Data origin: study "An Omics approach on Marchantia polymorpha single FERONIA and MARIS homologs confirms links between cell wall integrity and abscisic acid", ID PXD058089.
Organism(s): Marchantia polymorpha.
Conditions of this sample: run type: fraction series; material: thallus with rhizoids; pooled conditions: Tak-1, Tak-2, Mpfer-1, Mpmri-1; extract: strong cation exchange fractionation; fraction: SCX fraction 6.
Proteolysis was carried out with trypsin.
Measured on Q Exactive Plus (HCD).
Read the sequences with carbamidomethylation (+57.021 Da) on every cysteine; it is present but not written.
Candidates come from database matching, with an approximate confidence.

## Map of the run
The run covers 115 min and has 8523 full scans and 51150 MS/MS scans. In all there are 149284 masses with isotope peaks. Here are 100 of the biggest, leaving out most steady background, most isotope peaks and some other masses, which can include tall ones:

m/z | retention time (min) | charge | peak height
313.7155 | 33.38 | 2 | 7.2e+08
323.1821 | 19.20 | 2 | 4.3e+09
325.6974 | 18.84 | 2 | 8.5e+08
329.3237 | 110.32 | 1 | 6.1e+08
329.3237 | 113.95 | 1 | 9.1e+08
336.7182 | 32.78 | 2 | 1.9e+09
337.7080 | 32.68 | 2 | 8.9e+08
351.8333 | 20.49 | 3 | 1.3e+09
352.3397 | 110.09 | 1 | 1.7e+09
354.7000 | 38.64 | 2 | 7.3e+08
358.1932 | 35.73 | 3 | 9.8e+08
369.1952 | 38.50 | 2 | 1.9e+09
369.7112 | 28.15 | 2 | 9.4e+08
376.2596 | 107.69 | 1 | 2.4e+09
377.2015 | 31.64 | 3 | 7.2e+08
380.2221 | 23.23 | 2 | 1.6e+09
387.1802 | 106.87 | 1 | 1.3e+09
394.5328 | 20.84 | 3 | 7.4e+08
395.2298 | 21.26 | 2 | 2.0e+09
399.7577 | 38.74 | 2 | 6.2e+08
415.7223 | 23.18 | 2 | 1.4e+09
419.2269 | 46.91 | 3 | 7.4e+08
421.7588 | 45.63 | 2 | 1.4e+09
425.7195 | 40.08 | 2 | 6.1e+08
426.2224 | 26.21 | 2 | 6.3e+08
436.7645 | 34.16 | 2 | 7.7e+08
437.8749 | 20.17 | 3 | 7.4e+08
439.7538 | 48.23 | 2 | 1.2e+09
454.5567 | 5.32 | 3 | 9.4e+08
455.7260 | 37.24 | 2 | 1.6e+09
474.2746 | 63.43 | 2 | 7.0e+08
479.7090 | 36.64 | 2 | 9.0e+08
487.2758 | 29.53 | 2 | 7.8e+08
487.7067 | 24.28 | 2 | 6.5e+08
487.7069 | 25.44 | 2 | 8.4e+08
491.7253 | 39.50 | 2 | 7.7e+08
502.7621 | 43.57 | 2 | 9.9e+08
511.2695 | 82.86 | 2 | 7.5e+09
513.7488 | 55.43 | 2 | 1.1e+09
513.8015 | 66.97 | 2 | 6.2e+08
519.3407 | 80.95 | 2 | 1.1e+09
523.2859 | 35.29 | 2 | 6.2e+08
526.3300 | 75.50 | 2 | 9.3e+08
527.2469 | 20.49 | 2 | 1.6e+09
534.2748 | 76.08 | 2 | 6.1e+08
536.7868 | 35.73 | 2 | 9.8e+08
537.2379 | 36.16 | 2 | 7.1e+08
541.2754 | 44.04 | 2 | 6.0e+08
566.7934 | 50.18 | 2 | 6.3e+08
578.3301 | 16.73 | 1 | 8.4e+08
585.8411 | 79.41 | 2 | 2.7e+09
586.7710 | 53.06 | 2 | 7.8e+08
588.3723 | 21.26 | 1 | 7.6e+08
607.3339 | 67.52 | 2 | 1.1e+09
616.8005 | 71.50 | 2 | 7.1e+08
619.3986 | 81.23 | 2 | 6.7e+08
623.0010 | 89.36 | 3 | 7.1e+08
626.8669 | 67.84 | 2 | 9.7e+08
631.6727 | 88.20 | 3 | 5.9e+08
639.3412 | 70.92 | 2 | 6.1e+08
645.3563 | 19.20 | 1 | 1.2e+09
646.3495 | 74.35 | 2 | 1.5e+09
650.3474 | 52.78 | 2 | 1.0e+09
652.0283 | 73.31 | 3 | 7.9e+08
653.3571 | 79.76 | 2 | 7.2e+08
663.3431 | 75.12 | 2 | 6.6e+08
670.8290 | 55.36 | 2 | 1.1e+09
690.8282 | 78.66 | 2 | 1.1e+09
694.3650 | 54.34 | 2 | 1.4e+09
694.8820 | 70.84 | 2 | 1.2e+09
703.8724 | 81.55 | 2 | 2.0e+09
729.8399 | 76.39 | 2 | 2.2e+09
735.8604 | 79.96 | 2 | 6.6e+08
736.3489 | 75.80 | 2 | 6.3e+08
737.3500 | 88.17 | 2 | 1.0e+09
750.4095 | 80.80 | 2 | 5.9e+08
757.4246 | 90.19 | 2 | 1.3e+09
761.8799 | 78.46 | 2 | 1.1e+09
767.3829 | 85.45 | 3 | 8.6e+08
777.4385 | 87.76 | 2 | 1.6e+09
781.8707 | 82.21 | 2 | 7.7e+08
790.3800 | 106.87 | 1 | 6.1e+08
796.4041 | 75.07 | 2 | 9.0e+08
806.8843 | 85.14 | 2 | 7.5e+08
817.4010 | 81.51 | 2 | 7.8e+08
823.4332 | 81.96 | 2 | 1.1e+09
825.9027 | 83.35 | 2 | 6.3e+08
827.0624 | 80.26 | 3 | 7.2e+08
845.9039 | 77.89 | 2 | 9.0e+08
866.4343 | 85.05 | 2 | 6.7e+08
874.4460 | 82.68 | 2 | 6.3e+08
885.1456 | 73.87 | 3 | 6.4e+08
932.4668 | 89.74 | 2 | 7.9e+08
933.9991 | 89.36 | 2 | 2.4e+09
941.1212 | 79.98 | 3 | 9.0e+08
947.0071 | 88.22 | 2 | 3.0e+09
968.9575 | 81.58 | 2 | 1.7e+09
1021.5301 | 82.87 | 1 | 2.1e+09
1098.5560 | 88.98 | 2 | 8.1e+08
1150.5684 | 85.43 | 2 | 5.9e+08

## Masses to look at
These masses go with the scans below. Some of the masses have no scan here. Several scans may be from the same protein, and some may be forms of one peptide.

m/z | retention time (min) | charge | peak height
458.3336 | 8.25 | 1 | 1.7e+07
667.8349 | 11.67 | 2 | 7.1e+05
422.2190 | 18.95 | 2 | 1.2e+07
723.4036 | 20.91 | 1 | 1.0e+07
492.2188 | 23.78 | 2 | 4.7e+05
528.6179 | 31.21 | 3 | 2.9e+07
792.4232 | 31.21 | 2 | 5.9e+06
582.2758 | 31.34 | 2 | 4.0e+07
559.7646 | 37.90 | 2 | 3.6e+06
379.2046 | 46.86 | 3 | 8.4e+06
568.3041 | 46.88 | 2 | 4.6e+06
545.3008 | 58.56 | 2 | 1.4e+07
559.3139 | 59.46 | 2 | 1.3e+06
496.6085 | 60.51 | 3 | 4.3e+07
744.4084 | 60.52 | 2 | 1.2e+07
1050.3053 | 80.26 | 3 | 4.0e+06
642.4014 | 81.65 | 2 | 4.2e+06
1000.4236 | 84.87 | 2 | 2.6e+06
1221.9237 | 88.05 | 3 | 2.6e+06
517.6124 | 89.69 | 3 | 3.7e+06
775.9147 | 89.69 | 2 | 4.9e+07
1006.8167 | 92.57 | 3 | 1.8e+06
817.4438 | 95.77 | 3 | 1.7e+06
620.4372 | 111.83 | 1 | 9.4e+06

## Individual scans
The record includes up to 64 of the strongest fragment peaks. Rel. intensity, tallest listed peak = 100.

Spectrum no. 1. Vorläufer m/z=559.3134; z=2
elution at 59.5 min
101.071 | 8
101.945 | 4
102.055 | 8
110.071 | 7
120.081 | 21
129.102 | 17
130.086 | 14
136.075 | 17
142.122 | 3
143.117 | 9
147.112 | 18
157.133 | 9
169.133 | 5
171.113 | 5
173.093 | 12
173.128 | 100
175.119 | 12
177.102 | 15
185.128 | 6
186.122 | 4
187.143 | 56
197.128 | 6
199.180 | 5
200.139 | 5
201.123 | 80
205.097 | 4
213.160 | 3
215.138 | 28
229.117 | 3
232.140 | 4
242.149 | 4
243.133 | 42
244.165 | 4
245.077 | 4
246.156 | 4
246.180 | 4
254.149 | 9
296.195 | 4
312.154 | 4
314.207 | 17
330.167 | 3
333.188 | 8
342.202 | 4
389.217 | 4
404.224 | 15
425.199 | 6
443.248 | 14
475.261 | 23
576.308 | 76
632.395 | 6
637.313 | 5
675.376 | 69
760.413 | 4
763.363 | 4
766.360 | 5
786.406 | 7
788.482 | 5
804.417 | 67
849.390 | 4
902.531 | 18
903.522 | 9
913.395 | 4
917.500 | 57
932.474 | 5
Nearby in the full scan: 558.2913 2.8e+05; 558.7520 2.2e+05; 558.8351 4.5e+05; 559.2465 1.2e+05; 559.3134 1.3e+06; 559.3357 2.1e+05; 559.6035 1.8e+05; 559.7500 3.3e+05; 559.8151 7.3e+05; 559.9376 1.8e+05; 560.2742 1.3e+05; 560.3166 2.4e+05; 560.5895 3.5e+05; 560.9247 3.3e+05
Peptide candidates:
  SILEVTAATGR (99%)
From: Serine/threonine-protein phosphatase 4 regulatory subunit 2 (AXG93_374s1160, A0A176WIB0)
Peak assignments:
- 102.055: Imm-E
- 173.093: internal TA
- 173.128: a2
- 175.119: y1
- 201.123: b2
- 215.138: internal LE-28
- 229.117: internal EV
- 232.140: y2
- 243.133: internal LE
- 296.195: b3-18
- 312.154: internal EVT-18
- 314.207: b3
- 330.167: internal EVT
- 333.188: y3
- 342.202: internal LEV
- 404.224: y4
- 443.248: b4
- 475.261: y5
- 576.308: y6
- 675.376: y7
- 786.406: y8-18
- 804.417: y8
- 917.500: y9

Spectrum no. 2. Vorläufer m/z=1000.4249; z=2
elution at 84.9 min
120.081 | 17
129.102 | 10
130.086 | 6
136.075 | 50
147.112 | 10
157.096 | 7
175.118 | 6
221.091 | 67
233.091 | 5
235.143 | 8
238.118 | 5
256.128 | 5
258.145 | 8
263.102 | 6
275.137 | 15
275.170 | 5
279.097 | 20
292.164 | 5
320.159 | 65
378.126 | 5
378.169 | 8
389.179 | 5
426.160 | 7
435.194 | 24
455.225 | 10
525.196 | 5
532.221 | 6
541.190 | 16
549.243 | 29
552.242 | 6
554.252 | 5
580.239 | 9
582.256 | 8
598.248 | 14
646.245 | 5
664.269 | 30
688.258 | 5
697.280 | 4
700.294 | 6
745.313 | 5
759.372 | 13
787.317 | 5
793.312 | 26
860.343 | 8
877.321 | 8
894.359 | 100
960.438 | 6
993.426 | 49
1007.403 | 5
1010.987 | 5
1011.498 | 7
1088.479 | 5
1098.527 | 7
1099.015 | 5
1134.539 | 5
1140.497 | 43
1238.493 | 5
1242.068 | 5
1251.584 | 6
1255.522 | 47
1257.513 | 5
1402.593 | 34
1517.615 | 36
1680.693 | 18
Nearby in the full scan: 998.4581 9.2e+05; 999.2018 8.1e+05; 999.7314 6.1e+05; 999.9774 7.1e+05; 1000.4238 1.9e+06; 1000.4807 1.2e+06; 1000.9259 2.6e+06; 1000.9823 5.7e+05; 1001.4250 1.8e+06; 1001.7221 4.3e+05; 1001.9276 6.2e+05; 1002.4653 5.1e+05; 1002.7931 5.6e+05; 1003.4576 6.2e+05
Peptide candidates:
  YGVYDFDFVTEDNCQK (99%)
From: ADF-H domain-containing protein (AXG93_773s1160, A0A176W9W4)
Peak assignments:
- 120.081: Imm-F
- 129.102: y1-18
- 130.086: y1-17
- 136.075: Imm-Y
- 147.112: y1
- 157.096: internal GV
- 221.091: b2
- 258.145: y2-17
- 263.102: internal DF
- 275.170: y2
- 279.097: internal YD
- 292.164: a3
- 320.159: b3
- 378.126: internal DFD
- 525.196: internal DFDF
- 532.221: y4-17
- 541.190: internal YDFD
- 549.243: y4
- 580.239: b5-18
- 598.248: b5
- 664.269: y5
- 745.313: b6
- 793.312: y6
- 860.343: b7
- 894.359: y7
- 993.426: y8
- 1007.403: b8
- 1140.497: y9
- 1238.493: y10-17
- 1255.522: y10
- 1402.593: y11
- 1517.615: y12
- 1680.693: y13

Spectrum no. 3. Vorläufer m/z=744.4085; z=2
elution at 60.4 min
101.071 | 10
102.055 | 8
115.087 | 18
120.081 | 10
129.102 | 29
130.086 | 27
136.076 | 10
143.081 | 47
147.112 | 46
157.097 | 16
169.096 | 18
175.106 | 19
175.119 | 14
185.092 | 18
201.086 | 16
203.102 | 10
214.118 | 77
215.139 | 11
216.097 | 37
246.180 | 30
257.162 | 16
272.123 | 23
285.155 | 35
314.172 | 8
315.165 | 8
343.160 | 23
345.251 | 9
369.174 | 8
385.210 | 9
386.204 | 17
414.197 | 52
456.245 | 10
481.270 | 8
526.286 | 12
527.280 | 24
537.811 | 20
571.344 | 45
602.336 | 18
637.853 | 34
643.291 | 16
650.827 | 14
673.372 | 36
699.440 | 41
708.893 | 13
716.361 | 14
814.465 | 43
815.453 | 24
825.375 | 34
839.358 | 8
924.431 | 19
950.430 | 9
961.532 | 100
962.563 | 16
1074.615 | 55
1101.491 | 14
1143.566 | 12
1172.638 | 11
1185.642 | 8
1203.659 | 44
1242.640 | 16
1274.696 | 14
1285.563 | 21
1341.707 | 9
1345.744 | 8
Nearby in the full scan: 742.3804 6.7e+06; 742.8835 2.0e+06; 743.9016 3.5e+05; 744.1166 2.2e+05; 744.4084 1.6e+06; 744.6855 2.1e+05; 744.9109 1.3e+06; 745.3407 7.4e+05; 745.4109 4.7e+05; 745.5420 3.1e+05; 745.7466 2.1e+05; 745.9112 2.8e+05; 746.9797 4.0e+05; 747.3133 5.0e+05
Peptide candidates:
  AAAAEIFDKPEVVK (99%)
From: Glutamine synthetase (AXG93_1052s1080, A0A176VVX0)
Peak assignments:
- 102.055: Imm-E
- 115.087: a2
- 120.081: Imm-F
- 129.102: y1-18
- 130.086: y1-17
- 143.081: b2
- 147.112: y1
- 201.086: internal AE
- 214.118: b3
- 246.180: y2
- 257.162: a4
- 272.123: internal AAE
- 285.155: b4
- 314.172: internal AEI
- 343.160: internal AAAE
- 345.251: y3
- 385.210: internal AAEI
- 386.204: a5
- 414.197: b5
- 481.270: y8^2+
- 527.280: b6
- 537.811: y9^2+
- 571.344: y5
- 602.336: y10^2+
- 637.853: y11^2+
- 673.372: y12^2+
- 699.440: y6
- 708.893: y13^2+
- 814.465: y7
- 961.532: y8
- 1074.615: y9
- 1143.566: b11
- 1185.642: y10-18
- 1203.659: y10
- 1242.640: b12
- 1274.696: y11
- 1341.707: b13
- 1345.744: y12

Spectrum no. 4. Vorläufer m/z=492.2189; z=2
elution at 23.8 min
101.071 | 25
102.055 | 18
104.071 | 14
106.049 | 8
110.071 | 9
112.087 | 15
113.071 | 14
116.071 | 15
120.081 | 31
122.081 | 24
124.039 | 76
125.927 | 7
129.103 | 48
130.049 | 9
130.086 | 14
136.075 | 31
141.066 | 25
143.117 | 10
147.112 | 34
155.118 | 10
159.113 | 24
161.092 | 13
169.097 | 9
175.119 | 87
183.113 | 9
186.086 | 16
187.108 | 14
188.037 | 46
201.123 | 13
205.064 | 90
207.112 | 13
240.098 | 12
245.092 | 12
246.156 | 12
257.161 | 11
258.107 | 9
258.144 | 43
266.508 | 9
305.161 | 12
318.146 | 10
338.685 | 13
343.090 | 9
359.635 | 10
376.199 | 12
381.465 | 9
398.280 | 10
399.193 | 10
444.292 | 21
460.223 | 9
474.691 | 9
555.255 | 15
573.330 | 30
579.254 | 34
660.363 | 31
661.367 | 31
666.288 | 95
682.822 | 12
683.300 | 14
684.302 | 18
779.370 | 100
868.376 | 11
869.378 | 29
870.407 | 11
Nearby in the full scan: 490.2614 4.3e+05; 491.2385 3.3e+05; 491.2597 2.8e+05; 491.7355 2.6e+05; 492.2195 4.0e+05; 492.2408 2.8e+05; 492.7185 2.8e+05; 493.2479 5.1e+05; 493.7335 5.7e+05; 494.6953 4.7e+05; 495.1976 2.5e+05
Peptide candidates:
  GM(ox)LSGTMDR (65%)
From: t-SNARE coiled-coil homology domain-containing protein (AXG93_291s1060, A0A176VIR8), if the peptide is right
Peak assignments:
- 112.087: Imm-R-17
- 141.066: b2-64
- 175.119: y1
- 205.064: b2
- 258.144: internal LSG
- 318.146: b3
- 579.254: y5
- 666.288: y6
- 779.370: y7

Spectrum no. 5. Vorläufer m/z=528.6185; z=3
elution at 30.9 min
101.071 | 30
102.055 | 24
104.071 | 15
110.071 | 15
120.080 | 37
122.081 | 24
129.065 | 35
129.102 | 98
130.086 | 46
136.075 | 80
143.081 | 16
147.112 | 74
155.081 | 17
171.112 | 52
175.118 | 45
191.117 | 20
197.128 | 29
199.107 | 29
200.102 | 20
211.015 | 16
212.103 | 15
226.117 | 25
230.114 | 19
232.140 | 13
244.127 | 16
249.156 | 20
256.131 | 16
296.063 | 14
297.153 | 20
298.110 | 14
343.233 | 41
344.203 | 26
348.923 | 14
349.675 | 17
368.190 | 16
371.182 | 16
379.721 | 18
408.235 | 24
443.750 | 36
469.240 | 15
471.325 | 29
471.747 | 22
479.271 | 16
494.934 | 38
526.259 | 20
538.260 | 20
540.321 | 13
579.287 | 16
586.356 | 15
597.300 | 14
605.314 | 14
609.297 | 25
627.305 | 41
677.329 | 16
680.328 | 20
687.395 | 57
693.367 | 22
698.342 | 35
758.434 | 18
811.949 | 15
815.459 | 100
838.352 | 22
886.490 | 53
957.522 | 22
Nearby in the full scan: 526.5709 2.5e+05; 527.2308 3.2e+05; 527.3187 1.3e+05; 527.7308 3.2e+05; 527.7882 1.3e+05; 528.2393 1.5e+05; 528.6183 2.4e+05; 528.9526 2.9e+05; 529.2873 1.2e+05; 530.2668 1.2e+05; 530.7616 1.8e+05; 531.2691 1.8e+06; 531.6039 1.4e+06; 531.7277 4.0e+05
Peptide candidates:
  TPGAAASAAAGATDKPVK (99%)
From: tRNA-binding domain-containing protein (AXG93_4118s1150, A0A176W0T3)
Peak assignments:
- 101.071: internal GA-28
- 129.065: internal GA
- 129.102: y1-18
- 130.086: y1-17
- 143.081: internal AA
- 147.112: y1
- 155.081: internal PG
- 171.112: a2
- 197.128: internal PV
- 199.107: b2
- 200.102: internal GAA
- 212.103: internal AAS-18
- 226.117: internal PGA
- 230.114: internal AAS
- 244.127: internal DK
- 256.131: b3
- 297.153: internal PGAA
- 343.233: y3
- 344.203: y6^2+
- 368.190: internal PGAAA
- 379.721: y7^2+
- 408.235: y8^2+
- 443.750: y9^2+
- 469.240: b6
- 471.325: y4
- 479.271: y10^2+
- 494.934: y17^3+
- 538.260: b7-18
- 586.356: y5
- 609.297: b8-18
- 627.305: b8
- 680.328: b9-18
- 687.395: y6
- 693.367: y16^2+
- 698.342: b9
- 758.434: y7
- 815.459: y8
- 886.490: y9
- 957.522: y10

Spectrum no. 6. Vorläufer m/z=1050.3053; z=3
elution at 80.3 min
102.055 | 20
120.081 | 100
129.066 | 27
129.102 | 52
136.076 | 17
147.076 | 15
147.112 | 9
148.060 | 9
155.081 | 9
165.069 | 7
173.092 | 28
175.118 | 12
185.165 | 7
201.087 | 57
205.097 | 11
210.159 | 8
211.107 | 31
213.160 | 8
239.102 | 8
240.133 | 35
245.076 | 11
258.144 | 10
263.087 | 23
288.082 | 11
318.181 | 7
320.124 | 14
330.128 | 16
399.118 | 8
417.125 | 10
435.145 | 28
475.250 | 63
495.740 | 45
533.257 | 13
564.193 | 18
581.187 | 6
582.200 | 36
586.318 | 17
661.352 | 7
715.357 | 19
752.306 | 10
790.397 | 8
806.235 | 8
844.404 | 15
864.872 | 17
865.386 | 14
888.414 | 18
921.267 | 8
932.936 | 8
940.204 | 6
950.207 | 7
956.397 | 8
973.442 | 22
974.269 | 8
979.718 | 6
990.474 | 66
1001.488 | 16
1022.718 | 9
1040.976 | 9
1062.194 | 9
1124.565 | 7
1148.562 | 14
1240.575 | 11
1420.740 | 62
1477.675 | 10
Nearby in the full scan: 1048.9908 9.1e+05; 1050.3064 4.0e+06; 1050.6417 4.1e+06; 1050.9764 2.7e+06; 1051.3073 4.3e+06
Peptide candidates: unknown

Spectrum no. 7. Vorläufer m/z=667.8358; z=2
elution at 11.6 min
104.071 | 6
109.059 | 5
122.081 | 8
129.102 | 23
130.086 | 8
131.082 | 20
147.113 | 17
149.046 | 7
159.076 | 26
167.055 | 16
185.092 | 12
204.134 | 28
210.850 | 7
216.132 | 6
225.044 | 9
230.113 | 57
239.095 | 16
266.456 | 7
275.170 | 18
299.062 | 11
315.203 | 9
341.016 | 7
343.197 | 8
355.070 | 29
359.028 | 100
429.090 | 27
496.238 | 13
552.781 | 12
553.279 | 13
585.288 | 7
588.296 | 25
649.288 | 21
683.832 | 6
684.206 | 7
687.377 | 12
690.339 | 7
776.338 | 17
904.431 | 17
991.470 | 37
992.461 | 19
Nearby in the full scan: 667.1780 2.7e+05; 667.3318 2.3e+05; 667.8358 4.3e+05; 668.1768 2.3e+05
Peptide candidates:
  SAALSKEDQEAGK as its M+1 isotope (99%)
From: tRNA-binding domain-containing protein (AXG93_4118s1150, A0A176W0T3)
Peak assignments:
- 129.102: y1-18
- 130.086: y1-17
- 131.082: a2
- 147.113: y1
- 159.076: b2
- 204.134: y2
- 216.132: internal SK
- 230.113: b3
- 275.170: y3
- 315.203: a4
- 343.197: b4
- 496.238: y9^2+
- 552.781: y10^2+
- 553.279: y10^2+ isotope
- 588.296: y11^2+
- 687.377: b7
- 776.338: y7
- 904.431: y8
- 991.470: y9

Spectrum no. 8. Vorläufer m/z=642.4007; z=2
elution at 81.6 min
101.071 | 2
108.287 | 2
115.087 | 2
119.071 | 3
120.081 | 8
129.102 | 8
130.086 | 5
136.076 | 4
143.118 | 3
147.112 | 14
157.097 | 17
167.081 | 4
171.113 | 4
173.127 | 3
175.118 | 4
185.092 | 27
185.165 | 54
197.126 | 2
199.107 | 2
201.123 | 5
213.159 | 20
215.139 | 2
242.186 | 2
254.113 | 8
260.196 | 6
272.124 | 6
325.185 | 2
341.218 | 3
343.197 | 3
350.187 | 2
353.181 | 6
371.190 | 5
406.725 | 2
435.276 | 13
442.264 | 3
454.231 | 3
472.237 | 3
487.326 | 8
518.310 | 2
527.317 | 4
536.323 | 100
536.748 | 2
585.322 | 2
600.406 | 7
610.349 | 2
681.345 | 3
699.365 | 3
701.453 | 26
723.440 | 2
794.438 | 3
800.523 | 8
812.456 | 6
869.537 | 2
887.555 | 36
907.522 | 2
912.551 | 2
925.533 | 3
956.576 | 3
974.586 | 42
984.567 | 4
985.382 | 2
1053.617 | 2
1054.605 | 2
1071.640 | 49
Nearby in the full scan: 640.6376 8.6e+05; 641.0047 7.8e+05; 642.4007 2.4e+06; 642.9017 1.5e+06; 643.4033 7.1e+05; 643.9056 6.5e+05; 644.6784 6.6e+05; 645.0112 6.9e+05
Peptide candidates:
  IVPSSVTINLLK (99%)
From: UMP-CMP kinase (AXG93_2265s1060, A0A176WCD6)
Peak assignments:
- 129.102: y1-18
- 130.086: y1-17
- 147.112: y1
- 157.097: internal PS-28
- 167.081: internal PS-18
- 173.127: internal VT-28
- 185.092: internal PS
- 185.165: a2
- 197.126: internal VP
- 201.123: internal VT
- 213.159: b2
- 215.139: internal TI
- 242.186: y2-18
- 254.113: internal PSS-18
- 260.196: y2
- 272.124: internal PSS
- 341.218: internal INL
- 371.190: internal VPSS
- 435.276: y8-18^2+
- 442.264: internal TINL
- 472.237: internal PSSVT
- 487.326: y4
- 527.317: y10-18^2+
- 536.323: y10^2+
- 585.322: internal PSSVTI
- 600.406: y5
- 701.453: y6
- 800.523: y7
- 869.537: y8-18
- 887.555: y8
- 956.576: y9-18
- 974.586: y9
- 1054.605: y10-17
- 1071.640: y10

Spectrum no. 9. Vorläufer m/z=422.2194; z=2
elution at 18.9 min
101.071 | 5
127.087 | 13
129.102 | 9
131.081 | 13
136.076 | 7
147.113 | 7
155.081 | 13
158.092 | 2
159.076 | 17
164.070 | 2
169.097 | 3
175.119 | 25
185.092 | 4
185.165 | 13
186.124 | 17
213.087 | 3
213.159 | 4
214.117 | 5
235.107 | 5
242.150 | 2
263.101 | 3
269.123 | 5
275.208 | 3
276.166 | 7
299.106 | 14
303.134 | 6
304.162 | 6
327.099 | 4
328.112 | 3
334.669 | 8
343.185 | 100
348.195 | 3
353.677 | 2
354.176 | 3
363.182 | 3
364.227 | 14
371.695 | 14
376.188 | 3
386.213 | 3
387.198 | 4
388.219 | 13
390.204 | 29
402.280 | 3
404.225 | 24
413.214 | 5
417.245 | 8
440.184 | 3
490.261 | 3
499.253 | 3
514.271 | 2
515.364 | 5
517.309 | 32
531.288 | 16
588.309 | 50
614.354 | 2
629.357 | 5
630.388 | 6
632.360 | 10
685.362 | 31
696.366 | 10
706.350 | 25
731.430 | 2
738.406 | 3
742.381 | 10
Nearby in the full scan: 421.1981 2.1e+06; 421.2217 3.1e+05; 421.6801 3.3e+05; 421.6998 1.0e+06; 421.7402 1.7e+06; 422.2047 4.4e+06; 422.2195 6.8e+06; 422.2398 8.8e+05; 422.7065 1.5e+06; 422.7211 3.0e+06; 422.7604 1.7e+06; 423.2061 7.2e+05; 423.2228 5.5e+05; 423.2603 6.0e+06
Peptide candidates:
  TGPGNLER (99%)
From: DUF3143 domain-containing protein (AXG93_2515s1380, A0A176W598)
Peak assignments:
- 127.087: internal GP-28
- 131.081: a2
- 155.081: internal GP
- 158.092: y1-17
- 159.076: b2
- 175.119: y1
- 269.123: internal PGN
- 304.162: y2
- 334.669: y6-17^2+
- 343.185: y6^2+
- 363.182: y7-17^2+
- 371.695: y7^2+
- 413.214: precursor-18^2+
- 417.245: y3
- 531.288: y4
- 588.309: y5
- 685.362: y6
- 742.381: y7
Likely co-fragmented peptide: DPDLVKR (2+), giving b2 213.087, b3 328.112, y3 402.280, y4 515.364, y5 630.388

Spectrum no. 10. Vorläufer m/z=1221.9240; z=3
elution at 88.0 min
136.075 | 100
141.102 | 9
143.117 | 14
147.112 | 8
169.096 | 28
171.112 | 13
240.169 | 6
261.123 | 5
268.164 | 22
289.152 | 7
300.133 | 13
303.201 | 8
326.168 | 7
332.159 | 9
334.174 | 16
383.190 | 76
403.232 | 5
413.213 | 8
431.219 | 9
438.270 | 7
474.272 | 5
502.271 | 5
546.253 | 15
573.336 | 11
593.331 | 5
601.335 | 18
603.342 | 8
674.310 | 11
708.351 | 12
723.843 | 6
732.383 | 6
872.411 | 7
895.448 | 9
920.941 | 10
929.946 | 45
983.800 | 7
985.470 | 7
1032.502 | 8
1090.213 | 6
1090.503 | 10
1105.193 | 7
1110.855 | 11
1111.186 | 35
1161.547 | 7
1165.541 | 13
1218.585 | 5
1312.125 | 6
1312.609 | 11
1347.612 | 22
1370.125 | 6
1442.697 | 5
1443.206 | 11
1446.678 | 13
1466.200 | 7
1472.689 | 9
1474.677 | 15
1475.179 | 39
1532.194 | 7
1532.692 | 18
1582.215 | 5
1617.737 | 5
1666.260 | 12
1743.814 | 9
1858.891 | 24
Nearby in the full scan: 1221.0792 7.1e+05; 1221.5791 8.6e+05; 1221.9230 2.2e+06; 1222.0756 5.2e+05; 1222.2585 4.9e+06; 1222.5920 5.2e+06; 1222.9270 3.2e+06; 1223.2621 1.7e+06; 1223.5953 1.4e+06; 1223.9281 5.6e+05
Peptide candidates: no reliable match

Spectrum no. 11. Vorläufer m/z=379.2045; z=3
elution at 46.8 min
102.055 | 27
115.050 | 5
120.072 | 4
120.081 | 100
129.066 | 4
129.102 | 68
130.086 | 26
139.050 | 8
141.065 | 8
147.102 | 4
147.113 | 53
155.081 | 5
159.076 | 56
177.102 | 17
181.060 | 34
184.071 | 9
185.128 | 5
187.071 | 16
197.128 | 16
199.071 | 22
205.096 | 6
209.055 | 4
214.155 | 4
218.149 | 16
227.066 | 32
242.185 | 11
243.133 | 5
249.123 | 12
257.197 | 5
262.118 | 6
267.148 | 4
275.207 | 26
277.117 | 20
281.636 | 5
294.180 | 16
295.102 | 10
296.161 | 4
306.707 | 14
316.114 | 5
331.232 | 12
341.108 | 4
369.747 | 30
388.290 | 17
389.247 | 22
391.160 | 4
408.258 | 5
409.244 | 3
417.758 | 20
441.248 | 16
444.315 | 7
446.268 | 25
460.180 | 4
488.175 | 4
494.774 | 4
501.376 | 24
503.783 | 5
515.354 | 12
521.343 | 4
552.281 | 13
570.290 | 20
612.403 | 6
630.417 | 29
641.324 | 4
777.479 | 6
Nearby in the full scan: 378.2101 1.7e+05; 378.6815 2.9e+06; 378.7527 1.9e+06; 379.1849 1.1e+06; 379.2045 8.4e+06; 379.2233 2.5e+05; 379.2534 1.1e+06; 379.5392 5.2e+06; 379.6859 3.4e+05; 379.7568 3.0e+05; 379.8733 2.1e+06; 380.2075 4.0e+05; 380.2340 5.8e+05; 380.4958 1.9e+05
Peptide candidates:
  EDGGFEIIKK (99%)
From: Glutamine synthetase (AXG93_1052s1080, A0A176VVX0)
Peak assignments:
- 102.055: a1
- 115.050: internal GG
- 120.081: Imm-F
- 129.102: y1-18
- 130.086: y1-17
- 147.113: y1
- 177.102: internal GF-28
- 205.096: internal GF
- 227.066: b2-18
- 242.185: internal IK
- 243.133: internal EI
- 249.123: internal FE-28
- 257.197: y2-18
- 262.118: internal GGF
- 275.207: y2
- 277.117: internal FE
- 306.707: y5-18^2+
- 341.108: b4-18
- 388.290: y3
- 389.247: y6^2+
- 391.160: internal GGFE
- 409.244: y7-17^2+
- 417.758: y7^2+
- 446.268: y8^2+
- 488.175: b5-18
- 494.774: y9-18^2+
- 501.376: y4
- 503.783: y9^2+
- 612.403: y5-18
- 630.417: y5
- 777.479: y6

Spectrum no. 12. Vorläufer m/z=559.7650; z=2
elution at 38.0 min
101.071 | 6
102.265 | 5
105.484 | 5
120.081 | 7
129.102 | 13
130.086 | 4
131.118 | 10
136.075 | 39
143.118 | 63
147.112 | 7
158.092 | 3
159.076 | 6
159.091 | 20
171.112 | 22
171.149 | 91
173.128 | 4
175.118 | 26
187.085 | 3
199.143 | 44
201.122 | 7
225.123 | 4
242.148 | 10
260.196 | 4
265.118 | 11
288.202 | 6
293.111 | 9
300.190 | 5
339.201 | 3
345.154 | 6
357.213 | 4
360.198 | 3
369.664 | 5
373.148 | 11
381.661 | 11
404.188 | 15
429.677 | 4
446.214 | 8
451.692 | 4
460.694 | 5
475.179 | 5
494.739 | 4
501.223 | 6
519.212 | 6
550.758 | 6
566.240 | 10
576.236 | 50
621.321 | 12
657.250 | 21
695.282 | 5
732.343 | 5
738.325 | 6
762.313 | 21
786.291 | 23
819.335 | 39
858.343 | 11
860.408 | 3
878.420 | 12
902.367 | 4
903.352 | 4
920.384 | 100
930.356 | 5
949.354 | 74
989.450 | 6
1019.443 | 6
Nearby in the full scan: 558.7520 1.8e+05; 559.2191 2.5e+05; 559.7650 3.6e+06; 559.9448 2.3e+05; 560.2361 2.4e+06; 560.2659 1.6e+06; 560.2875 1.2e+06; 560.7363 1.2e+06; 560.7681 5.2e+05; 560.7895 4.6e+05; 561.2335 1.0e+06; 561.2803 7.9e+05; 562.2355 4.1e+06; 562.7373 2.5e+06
Peptide candidates:
  VVTGWGDNDR (99%)
From: Serine/threonine-protein phosphatase (AXG93_1162s1040, A0A176WQ31)
Peak assignments:
- 158.092: y1-17
- 159.076: internal TG
- 159.091: Imm-W
- 171.149: a2
- 173.128: internal VT-28
- 175.118: y1
- 199.143: b2
- 201.122: internal VT
- 300.190: b3
- 339.201: b4-18
- 345.154: internal TGW
- 357.213: b4
- 373.148: y6-17^2+
- 381.661: y6^2+
- 404.188: y3
- 451.692: y8-18^2+
- 460.694: y8^2+
- 501.223: y9-18^2+
- 519.212: y4
- 550.758: precursor-18^2+
- 576.236: y5
- 762.313: y6
- 819.335: y7
- 902.367: y8-18
- 903.352: y8-17
- 920.384: y8
- 1019.443: y9

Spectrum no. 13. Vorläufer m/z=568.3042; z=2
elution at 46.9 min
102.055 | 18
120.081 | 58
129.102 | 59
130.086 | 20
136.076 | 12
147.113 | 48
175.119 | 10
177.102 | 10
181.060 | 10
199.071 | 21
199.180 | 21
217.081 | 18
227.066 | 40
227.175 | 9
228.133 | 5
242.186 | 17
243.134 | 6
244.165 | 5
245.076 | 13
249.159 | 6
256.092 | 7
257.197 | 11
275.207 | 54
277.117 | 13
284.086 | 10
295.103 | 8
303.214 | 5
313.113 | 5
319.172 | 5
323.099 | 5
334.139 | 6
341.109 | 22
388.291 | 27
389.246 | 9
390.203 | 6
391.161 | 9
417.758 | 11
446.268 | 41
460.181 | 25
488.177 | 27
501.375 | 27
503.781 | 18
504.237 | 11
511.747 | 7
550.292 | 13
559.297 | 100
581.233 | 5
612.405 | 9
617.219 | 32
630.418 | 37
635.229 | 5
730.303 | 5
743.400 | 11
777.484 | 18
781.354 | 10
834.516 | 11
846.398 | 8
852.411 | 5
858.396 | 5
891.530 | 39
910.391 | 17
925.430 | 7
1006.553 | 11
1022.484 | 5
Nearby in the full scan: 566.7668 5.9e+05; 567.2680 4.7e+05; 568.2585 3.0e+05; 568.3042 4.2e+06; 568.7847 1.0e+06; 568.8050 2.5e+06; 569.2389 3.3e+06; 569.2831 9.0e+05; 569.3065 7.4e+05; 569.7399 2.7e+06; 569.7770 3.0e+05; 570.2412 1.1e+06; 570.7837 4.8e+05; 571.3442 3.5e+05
The same neutral mass as scan 11, at another charge and at about the same time. Recurring here: that scan's y3, y4, y5, y6, y6^2+, y7^2+, y8^2+ and y9^2+.
Peptide candidates:
  EDGGFEIIKK (99%)
From: Glutamine synthetase (AXG93_1052s1080, A0A176VVX0)
Peak assignments:
- 102.055: a1
- 120.081: Imm-F
- 129.102: y1-18
- 130.086: y1-17
- 147.113: y1
- 199.180: internal II-28
- 217.081: a2
- 227.066: b2-18
- 227.175: internal II
- 242.186: internal IK
- 243.134: internal EI
- 245.076: b2
- 257.197: y2-18
- 275.207: y2
- 277.117: internal FE
- 284.086: b3-18
- 334.139: internal GFE
- 341.109: b4-18
- 388.291: y3
- 389.246: y6^2+
- 390.203: internal FEI
- 391.161: internal GGFE
- 417.758: y7^2+
- 446.268: y8^2+
- 488.177: b5-18
- 501.375: y4
- 503.781: y9^2+
- 559.297: precursor-18^2+
- 612.405: y5-18
- 617.219: b6-18
- 630.418: y5
- 635.229: b6
- 730.303: b7-18
- 777.484: y6
- 891.530: y8
- 1006.553: y9

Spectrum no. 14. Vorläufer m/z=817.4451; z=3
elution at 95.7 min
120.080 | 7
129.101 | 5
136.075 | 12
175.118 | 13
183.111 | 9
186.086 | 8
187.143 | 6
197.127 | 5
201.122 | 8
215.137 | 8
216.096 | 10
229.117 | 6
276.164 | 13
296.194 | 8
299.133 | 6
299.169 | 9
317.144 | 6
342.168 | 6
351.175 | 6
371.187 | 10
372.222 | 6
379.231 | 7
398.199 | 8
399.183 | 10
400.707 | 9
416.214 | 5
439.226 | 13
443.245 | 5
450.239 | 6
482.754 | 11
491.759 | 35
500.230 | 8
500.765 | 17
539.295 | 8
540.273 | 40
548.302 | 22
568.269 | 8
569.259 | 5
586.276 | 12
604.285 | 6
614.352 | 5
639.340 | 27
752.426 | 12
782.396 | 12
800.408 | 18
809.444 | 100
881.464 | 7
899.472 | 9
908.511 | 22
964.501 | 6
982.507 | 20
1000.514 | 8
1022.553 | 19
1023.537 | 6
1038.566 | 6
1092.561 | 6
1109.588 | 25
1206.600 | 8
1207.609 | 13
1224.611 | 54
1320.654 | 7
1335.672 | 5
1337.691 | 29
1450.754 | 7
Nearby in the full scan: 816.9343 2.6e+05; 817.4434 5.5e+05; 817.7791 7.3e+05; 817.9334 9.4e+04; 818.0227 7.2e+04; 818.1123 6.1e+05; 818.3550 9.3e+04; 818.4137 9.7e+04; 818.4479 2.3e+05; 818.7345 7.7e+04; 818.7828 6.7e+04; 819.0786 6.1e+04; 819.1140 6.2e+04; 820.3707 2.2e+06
Peptide candidates:
  QSTVTSPVVTLLDSNVGLVTYTR (99%)
From: UMP-CMP kinase (AXG93_2265s1060, A0A176WCD6)
Peak assignments:
- 136.075: Imm-Y
- 175.118: y1
- 183.111: internal TV-18
- 187.143: internal TL-28
- 197.127: internal PV
- 201.122: internal TV
- 215.137: internal TL
- 216.096: b2
- 229.117: internal LD
- 276.164: y2
- 296.194: internal PVV
- 299.133: b3-18
- 317.144: b3
- 398.199: b4-18
- 399.183: b4-17
- 416.214: b4
- 439.226: y3
- 443.245: internal TLLD
- 500.230: b5-17
- 540.273: y4
- 586.276: b6-18
- 604.285: b6
- 639.340: y5
- 752.426: y6
- 782.396: b8-18
- 800.408: b8
- 809.444: y7
- 881.464: b9-18
- 899.472: b9
- 908.511: y8
- 982.507: b10-18
- 1000.514: b10
- 1022.553: y9
- 1092.561: y10-17
- 1109.588: y10
- 1206.600: y11-18
- 1224.611: y11
- 1337.691: y12

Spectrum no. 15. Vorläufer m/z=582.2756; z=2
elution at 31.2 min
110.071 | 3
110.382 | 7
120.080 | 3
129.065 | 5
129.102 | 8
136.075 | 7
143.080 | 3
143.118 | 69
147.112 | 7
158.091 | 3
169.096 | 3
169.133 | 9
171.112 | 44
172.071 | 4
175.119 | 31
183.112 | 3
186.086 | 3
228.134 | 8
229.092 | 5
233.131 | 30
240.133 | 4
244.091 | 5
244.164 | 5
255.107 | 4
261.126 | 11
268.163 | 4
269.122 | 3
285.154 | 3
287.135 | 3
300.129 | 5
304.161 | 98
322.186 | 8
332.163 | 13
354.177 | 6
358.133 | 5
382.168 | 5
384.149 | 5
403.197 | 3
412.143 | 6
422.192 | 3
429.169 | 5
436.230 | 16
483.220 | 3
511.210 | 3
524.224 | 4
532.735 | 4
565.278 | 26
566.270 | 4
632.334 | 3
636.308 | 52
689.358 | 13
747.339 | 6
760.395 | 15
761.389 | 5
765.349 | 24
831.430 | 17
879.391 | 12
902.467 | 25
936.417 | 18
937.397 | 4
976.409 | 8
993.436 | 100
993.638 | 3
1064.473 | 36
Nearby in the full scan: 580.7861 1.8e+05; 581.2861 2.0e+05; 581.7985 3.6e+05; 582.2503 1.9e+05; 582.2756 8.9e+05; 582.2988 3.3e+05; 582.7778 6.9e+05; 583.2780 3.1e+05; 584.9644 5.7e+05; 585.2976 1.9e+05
Peptide candidates:
  VAGGNEAENFR (99%)
From: UMP-CMP kinase (AXG93_2265s1060, A0A176WCD6)
Peak assignments:
- 120.080: Imm-F
- 129.065: internal AG
- 143.118: a2
- 158.091: y1-17
- 171.112: b2
- 172.071: internal GN
- 175.119: y1
- 186.086: internal AGG
- 228.134: b3
- 229.092: internal GGN
- 244.091: internal NE
- 285.154: b4
- 300.129: internal AGGN
- 322.186: y2
- 358.133: internal GGNE
- 382.168: b5-17
- 436.230: y3
- 511.210: b6-17
- 524.224: y10-17^2+
- 532.735: y10^2+
- 565.278: y4
- 636.308: y5
- 747.339: y6-18
- 765.349: y6
- 879.391: y7
- 936.417: y8
- 976.409: y9-17
- 993.436: y9
- 1064.473: y10

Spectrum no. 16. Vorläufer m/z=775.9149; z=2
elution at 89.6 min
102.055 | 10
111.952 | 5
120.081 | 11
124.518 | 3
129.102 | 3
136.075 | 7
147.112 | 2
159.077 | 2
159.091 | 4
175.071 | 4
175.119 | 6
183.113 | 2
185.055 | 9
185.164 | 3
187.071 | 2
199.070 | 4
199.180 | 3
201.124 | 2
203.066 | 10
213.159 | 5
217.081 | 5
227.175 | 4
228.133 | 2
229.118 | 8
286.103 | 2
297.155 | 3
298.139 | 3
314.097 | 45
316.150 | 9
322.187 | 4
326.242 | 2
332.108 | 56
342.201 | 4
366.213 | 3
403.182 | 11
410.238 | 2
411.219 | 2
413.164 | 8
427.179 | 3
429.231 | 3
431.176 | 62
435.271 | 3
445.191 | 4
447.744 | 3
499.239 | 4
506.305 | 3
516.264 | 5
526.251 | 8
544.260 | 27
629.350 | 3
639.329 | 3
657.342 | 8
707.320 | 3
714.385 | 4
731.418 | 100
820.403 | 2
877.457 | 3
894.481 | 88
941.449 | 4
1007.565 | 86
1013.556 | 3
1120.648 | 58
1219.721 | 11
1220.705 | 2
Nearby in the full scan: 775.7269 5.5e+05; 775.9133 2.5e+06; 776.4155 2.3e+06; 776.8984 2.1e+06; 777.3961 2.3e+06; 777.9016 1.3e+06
Peptide candidates:
  DSEVILYPQAIFR (99%)
From: Glutamine synthetase (AXG93_1052s1080, A0A176VVX0)
Peak assignments:
- 102.055: Imm-E
- 120.081: Imm-F
- 136.075: Imm-Y
- 175.071: a2
- 175.119: y1
- 185.055: b2-18
- 185.164: internal VI-28
- 199.070: internal SE-18
- 199.180: internal IL-28
- 201.124: internal EV-28
- 203.066: b2
- 213.159: internal VI
- 217.081: internal SE
- 227.175: internal IL
- 229.118: internal EV
- 297.155: internal PQA
- 298.139: internal SEV-18
- 314.097: b3-18
- 316.150: internal SEV
- 322.187: y2
- 326.242: internal VIL
- 332.108: b3
- 342.201: internal EVI
- 366.213: y6^2+
- 403.182: a4
- 410.238: internal PQAI
- 413.164: b4-18
- 429.231: internal SEVI
- 431.176: b4
- 435.271: y3
- 447.744: y7^2+
- 506.305: y4
- 516.264: a5
- 526.251: b5-18
- 544.260: b5
- 629.350: a6
- 639.329: b6-18
- 657.342: b6
- 714.385: y6-17
- 731.418: y6
- 820.403: b7
- 877.457: y7-17
- 894.481: y7
- 1007.565: y8
- 1120.648: y9
- 1219.721: y10

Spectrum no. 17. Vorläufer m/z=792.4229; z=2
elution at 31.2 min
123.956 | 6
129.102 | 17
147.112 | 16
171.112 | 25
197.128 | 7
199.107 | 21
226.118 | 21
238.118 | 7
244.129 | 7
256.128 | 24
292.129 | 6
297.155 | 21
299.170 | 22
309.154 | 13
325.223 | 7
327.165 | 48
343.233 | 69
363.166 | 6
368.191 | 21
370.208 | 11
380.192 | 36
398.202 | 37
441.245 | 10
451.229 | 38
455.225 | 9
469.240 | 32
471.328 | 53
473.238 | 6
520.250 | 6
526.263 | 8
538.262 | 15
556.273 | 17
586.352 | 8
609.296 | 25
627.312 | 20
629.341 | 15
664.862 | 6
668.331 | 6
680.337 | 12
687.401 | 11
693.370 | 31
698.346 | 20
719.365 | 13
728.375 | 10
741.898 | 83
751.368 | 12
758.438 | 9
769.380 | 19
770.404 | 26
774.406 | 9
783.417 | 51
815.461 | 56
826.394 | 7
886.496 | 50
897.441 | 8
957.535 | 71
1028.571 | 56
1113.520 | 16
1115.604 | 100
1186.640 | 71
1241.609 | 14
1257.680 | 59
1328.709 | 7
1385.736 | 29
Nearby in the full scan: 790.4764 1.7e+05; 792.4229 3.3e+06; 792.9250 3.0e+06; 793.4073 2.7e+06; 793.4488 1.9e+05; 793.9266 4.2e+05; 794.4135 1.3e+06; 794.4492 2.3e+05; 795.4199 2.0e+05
The same neutral mass as scan 5, at another charge and at about the same time. The peaks in common include scan 5's y4, y5, y6, y7, y8, y9, y10 and y16^2+.
Peptide candidates:
  TPGAAASAAAGATDKPVK (99%)
From: tRNA-binding domain-containing protein (AXG93_4118s1150, A0A176W0T3)
Peak assignments:
- 129.102: y1-18
- 147.112: y1
- 171.112: a2
- 197.128: internal PV
- 199.107: b2
- 226.118: internal PGA
- 238.118: b3-18
- 244.129: internal DK
- 256.128: b3
- 297.155: internal PGAA
- 299.170: a4
- 309.154: b4-18
- 325.223: y3-18
- 327.165: b4
- 343.233: y3
- 368.191: internal PGAAA
- 370.208: a5
- 380.192: b5-18
- 398.202: b5
- 441.245: a6
- 451.229: b6-18
- 455.225: internal PGAAAS
- 469.240: b6
- 471.328: y4
- 538.262: b7-18
- 556.273: b7
- 586.352: y5
- 609.296: b8-18
- 627.312: b8
- 629.341: y14^2+
- 664.862: y15^2+
- 680.337: b9-18
- 687.401: y6
- 693.370: y16^2+
- 698.346: b9
- 719.365: b17^2+
- 741.898: y17^2+
- 751.368: b10-18
- 758.438: y7
- 769.380: b10
- 783.417: precursor-18^2+
- 815.461: y8
- 886.496: y9
- 897.441: b12
- 957.535: y10
- 1028.571: y11
- 1113.520: b14
- 1115.604: y12
- 1186.640: y13
- 1241.609: b15
- 1257.680: y14
- 1328.709: y15
- 1385.736: y16

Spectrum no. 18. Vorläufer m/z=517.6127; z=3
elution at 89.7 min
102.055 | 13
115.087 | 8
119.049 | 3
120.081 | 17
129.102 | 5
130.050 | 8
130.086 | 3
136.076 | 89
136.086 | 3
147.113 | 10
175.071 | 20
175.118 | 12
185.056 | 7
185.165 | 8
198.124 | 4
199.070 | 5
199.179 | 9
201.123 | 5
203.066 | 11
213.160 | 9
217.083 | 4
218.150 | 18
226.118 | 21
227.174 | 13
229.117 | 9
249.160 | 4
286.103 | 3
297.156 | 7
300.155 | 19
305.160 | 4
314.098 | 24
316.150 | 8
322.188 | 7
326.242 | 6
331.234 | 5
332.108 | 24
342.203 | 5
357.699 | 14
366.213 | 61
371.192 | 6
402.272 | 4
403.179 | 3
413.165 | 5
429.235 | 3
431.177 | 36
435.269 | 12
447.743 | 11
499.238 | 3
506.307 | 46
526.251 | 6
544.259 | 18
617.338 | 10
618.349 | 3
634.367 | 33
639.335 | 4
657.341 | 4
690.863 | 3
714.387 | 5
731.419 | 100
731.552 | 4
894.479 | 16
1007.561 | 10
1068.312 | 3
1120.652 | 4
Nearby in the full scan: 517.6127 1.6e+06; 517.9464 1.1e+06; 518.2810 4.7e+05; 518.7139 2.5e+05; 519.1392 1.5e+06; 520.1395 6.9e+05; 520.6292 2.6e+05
Same neutral mass as scan 16, in a different charge state and at about the same time. The peaks in common include scan 16's y3, y4, y6, y6^2+, y7, y7^2+, y8 and y9.
Peptide candidates:
  DSEVILYPQAIFR (99%)
From: Glutamine synthetase (AXG93_1052s1080, A0A176VVX0)
Peak assignments:
- 102.055: Imm-E
- 120.081: Imm-F
- 136.076: Imm-Y
- 175.071: a2
- 175.118: y1
- 185.056: b2-18
- 185.165: internal VI-28
- 198.124: internal PQ-28
- 199.070: internal SE-18
- 199.179: internal IL-28
- 201.123: internal EV-28
- 203.066: b2
- 213.160: internal VI
- 217.083: internal SE
- 226.118: internal PQ
- 227.174: internal IL
- 229.117: internal EV
- 297.156: internal PQA
- 305.160: y2-17
- 314.098: b3-18
- 316.150: internal SEV
- 322.188: y2
- 326.242: internal VIL
- 332.108: b3
- 342.203: internal EVI
- 357.699: y6-17^2+
- 366.213: y6^2+
- 403.179: a4
- 413.165: b4-18
- 429.235: internal SEVI
- 431.177: b4
- 435.269: y3
- 447.743: y7^2+
- 506.307: y4
- 526.251: b5-18
- 544.259: b5
- 617.338: y5-17
- 634.367: y5
- 639.335: b6-18
- 657.341: b6
- 714.387: y6-17
- 731.419: y6
- 894.479: y7
- 1007.561: y8
- 1120.652: y9

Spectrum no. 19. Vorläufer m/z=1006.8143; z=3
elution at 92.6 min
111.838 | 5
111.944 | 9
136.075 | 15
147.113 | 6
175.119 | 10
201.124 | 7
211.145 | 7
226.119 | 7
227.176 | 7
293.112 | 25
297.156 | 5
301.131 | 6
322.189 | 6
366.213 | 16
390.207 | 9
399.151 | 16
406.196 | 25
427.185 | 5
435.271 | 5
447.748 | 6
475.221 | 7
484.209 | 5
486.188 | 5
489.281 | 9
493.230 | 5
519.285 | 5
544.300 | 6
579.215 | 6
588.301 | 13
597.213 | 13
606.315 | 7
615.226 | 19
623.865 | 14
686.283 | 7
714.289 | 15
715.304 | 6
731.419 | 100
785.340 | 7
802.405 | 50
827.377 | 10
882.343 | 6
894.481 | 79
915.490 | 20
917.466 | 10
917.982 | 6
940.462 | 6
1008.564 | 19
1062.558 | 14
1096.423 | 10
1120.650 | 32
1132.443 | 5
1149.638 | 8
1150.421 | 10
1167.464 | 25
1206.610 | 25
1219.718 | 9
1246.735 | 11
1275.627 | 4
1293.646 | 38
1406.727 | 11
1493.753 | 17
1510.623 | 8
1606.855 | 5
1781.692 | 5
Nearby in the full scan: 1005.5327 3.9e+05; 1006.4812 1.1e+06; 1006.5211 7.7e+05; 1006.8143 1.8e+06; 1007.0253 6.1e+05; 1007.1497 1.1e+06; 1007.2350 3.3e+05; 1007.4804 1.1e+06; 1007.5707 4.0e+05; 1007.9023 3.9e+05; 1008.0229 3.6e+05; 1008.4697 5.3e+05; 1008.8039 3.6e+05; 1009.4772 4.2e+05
Peptide candidates:
  WNYDGSSTGQAQGDDSEVILYPQAIFR as its M+1 isotope (90%)
From: a variant or close relative of Glutamine synthetase (AXG93_1052s1080, A0A176VVX0)
Peak assignments:
- 136.075: Imm-Y
- 175.119: y1
- 297.156: internal PQA
- 301.131: b2
- 322.189: y2
- 366.213: y6^2+
- 435.271: y3
- 447.748: y7^2+
- 489.281: y4-17
- 579.215: b4
- 731.419: y6
- 894.481: y7
- 1096.423: b10
- 1120.650: y9
- 1167.464: b11
- 1219.718: y10

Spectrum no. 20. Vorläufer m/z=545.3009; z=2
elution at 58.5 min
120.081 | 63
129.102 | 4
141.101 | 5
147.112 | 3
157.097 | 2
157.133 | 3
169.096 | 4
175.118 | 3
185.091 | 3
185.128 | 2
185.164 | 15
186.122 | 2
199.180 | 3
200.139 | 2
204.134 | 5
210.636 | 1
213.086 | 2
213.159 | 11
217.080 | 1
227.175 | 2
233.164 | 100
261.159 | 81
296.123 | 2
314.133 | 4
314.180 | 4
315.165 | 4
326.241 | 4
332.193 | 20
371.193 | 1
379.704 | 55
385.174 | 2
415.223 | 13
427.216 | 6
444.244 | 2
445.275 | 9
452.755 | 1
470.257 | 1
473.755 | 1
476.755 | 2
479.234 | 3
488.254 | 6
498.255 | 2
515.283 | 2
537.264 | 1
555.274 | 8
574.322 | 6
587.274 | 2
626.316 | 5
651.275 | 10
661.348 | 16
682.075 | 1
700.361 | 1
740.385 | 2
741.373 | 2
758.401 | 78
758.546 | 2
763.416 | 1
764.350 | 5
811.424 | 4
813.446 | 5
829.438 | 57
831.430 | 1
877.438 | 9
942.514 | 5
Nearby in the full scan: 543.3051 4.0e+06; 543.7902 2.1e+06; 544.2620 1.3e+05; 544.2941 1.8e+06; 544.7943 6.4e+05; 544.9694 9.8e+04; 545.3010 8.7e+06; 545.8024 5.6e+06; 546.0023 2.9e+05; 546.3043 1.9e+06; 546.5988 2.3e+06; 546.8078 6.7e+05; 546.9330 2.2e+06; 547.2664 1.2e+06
Peptide candidates:
  FLAPSELQGK (99%)
From: tRNA-binding domain-containing protein (AXG93_4118s1150, A0A176W0T3)
Peak assignments:
- 120.081: Imm-F
- 129.102: y1-18
- 141.101: internal AP-28
- 147.112: y1
- 157.097: internal PS-28
- 157.133: internal LA-28
- 169.096: internal AP
- 185.091: internal PS
- 185.128: internal LA
- 186.122: y2-18
- 204.134: y2
- 217.080: internal SE
- 233.164: a2
- 261.159: b2
- 296.123: internal PSE-18
- 314.133: internal PSE
- 314.180: y3-18
- 315.165: y3-17
- 332.193: b3
- 371.193: y7-17^2+
- 379.704: y7^2+
- 415.223: y8^2+
- 427.216: internal PSEL
- 445.275: y4
- 555.274: internal PSELQ
- 574.322: y5
- 661.348: y6
- 741.373: y7-17
- 758.401: b7
- 811.424: y8-18
- 829.438: y8
- 942.514: y9

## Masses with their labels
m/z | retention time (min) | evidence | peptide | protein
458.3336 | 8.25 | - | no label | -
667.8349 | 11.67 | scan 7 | SAALSKEDQEAGK as its M+1 isotope | tRNA-binding domain-containing protein (A0A176W0T3)
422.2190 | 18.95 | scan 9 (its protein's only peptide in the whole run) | TGPGNLER | DUF3143 domain-containing protein (A0A176W598) (rests on one peptide)
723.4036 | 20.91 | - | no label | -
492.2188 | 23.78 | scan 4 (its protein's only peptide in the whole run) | GM(ox)LSGTMDR (uncertain) | t-SNARE coiled-coil homology domain-containing protein (A0A176VIR8), if the peptide is right (rests on one peptide)
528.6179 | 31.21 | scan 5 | TPGAAASAAAGATDKPVK | tRNA-binding domain-containing protein (A0A176W0T3)
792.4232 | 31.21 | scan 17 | TPGAAASAAAGATDKPVK | tRNA-binding domain-containing protein (A0A176W0T3)
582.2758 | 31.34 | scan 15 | VAGGNEAENFR | UMP-CMP kinase (A0A176WCD6)
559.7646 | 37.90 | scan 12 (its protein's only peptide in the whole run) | VVTGWGDNDR | Serine/threonine-protein phosphatase (A0A176WQ31) (rests on one peptide)
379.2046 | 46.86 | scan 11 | EDGGFEIIKK | Glutamine synthetase (A0A176VVX0)
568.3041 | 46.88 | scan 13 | EDGGFEIIKK | Glutamine synthetase (A0A176VVX0)
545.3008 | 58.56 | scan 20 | FLAPSELQGK | tRNA-binding domain-containing protein (A0A176W0T3)
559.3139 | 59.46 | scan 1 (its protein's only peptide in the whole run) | SILEVTAATGR | Serine/threonine-protein phosphatase 4 regulatory subunit 2 (A0A176WIB0) (rests on one peptide)
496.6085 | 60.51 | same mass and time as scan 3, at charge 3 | AAAAEIFDKPEVVK | Glutamine synthetase (A0A176VVX0)
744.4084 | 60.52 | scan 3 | AAAAEIFDKPEVVK | Glutamine synthetase (A0A176VVX0)
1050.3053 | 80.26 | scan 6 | no label | -
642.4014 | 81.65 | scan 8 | IVPSSVTINLLK | UMP-CMP kinase (A0A176WCD6)
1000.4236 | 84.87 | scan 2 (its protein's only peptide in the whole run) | YGVYDFDFVTEDNCQK | ADF-H domain-containing protein (A0A176W9W4) (rests on one peptide)
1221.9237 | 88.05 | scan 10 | no label | -
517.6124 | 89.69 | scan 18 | DSEVILYPQAIFR | Glutamine synthetase (A0A176VVX0)
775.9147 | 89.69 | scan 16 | DSEVILYPQAIFR | Glutamine synthetase (A0A176VVX0)
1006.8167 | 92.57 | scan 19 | WNYDGSSTGQAQGDDSEVILYPQAIFR as its M+1 isotope | a variant or close relative of Glutamine synthetase (A0A176VVX0)
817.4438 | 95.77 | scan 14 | QSTVTSPVVTLLDSNVGLVTYTR | UMP-CMP kinase (A0A176WCD6)
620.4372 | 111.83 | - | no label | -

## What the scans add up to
- Scans 3, 11, 13, 16, 18 and 19: 4 peptides of Glutamine synthetase (AXG93_1052s1080, A0A176VVX0) or of its close relatives.
- Scans 5, 7, 17 and 20: 3 peptides of tRNA-binding domain-containing protein (AXG93_4118s1150, A0A176W0T3). These scans cover residues 90-102, 116-133 and 193-202 of its 312 residues.
- Scans 8, 14 and 15: 3 peptides of UMP-CMP kinase (AXG93_2265s1060, A0A176WCD6). These scans cover residues 172-183 and 354-387 of its 555 residues.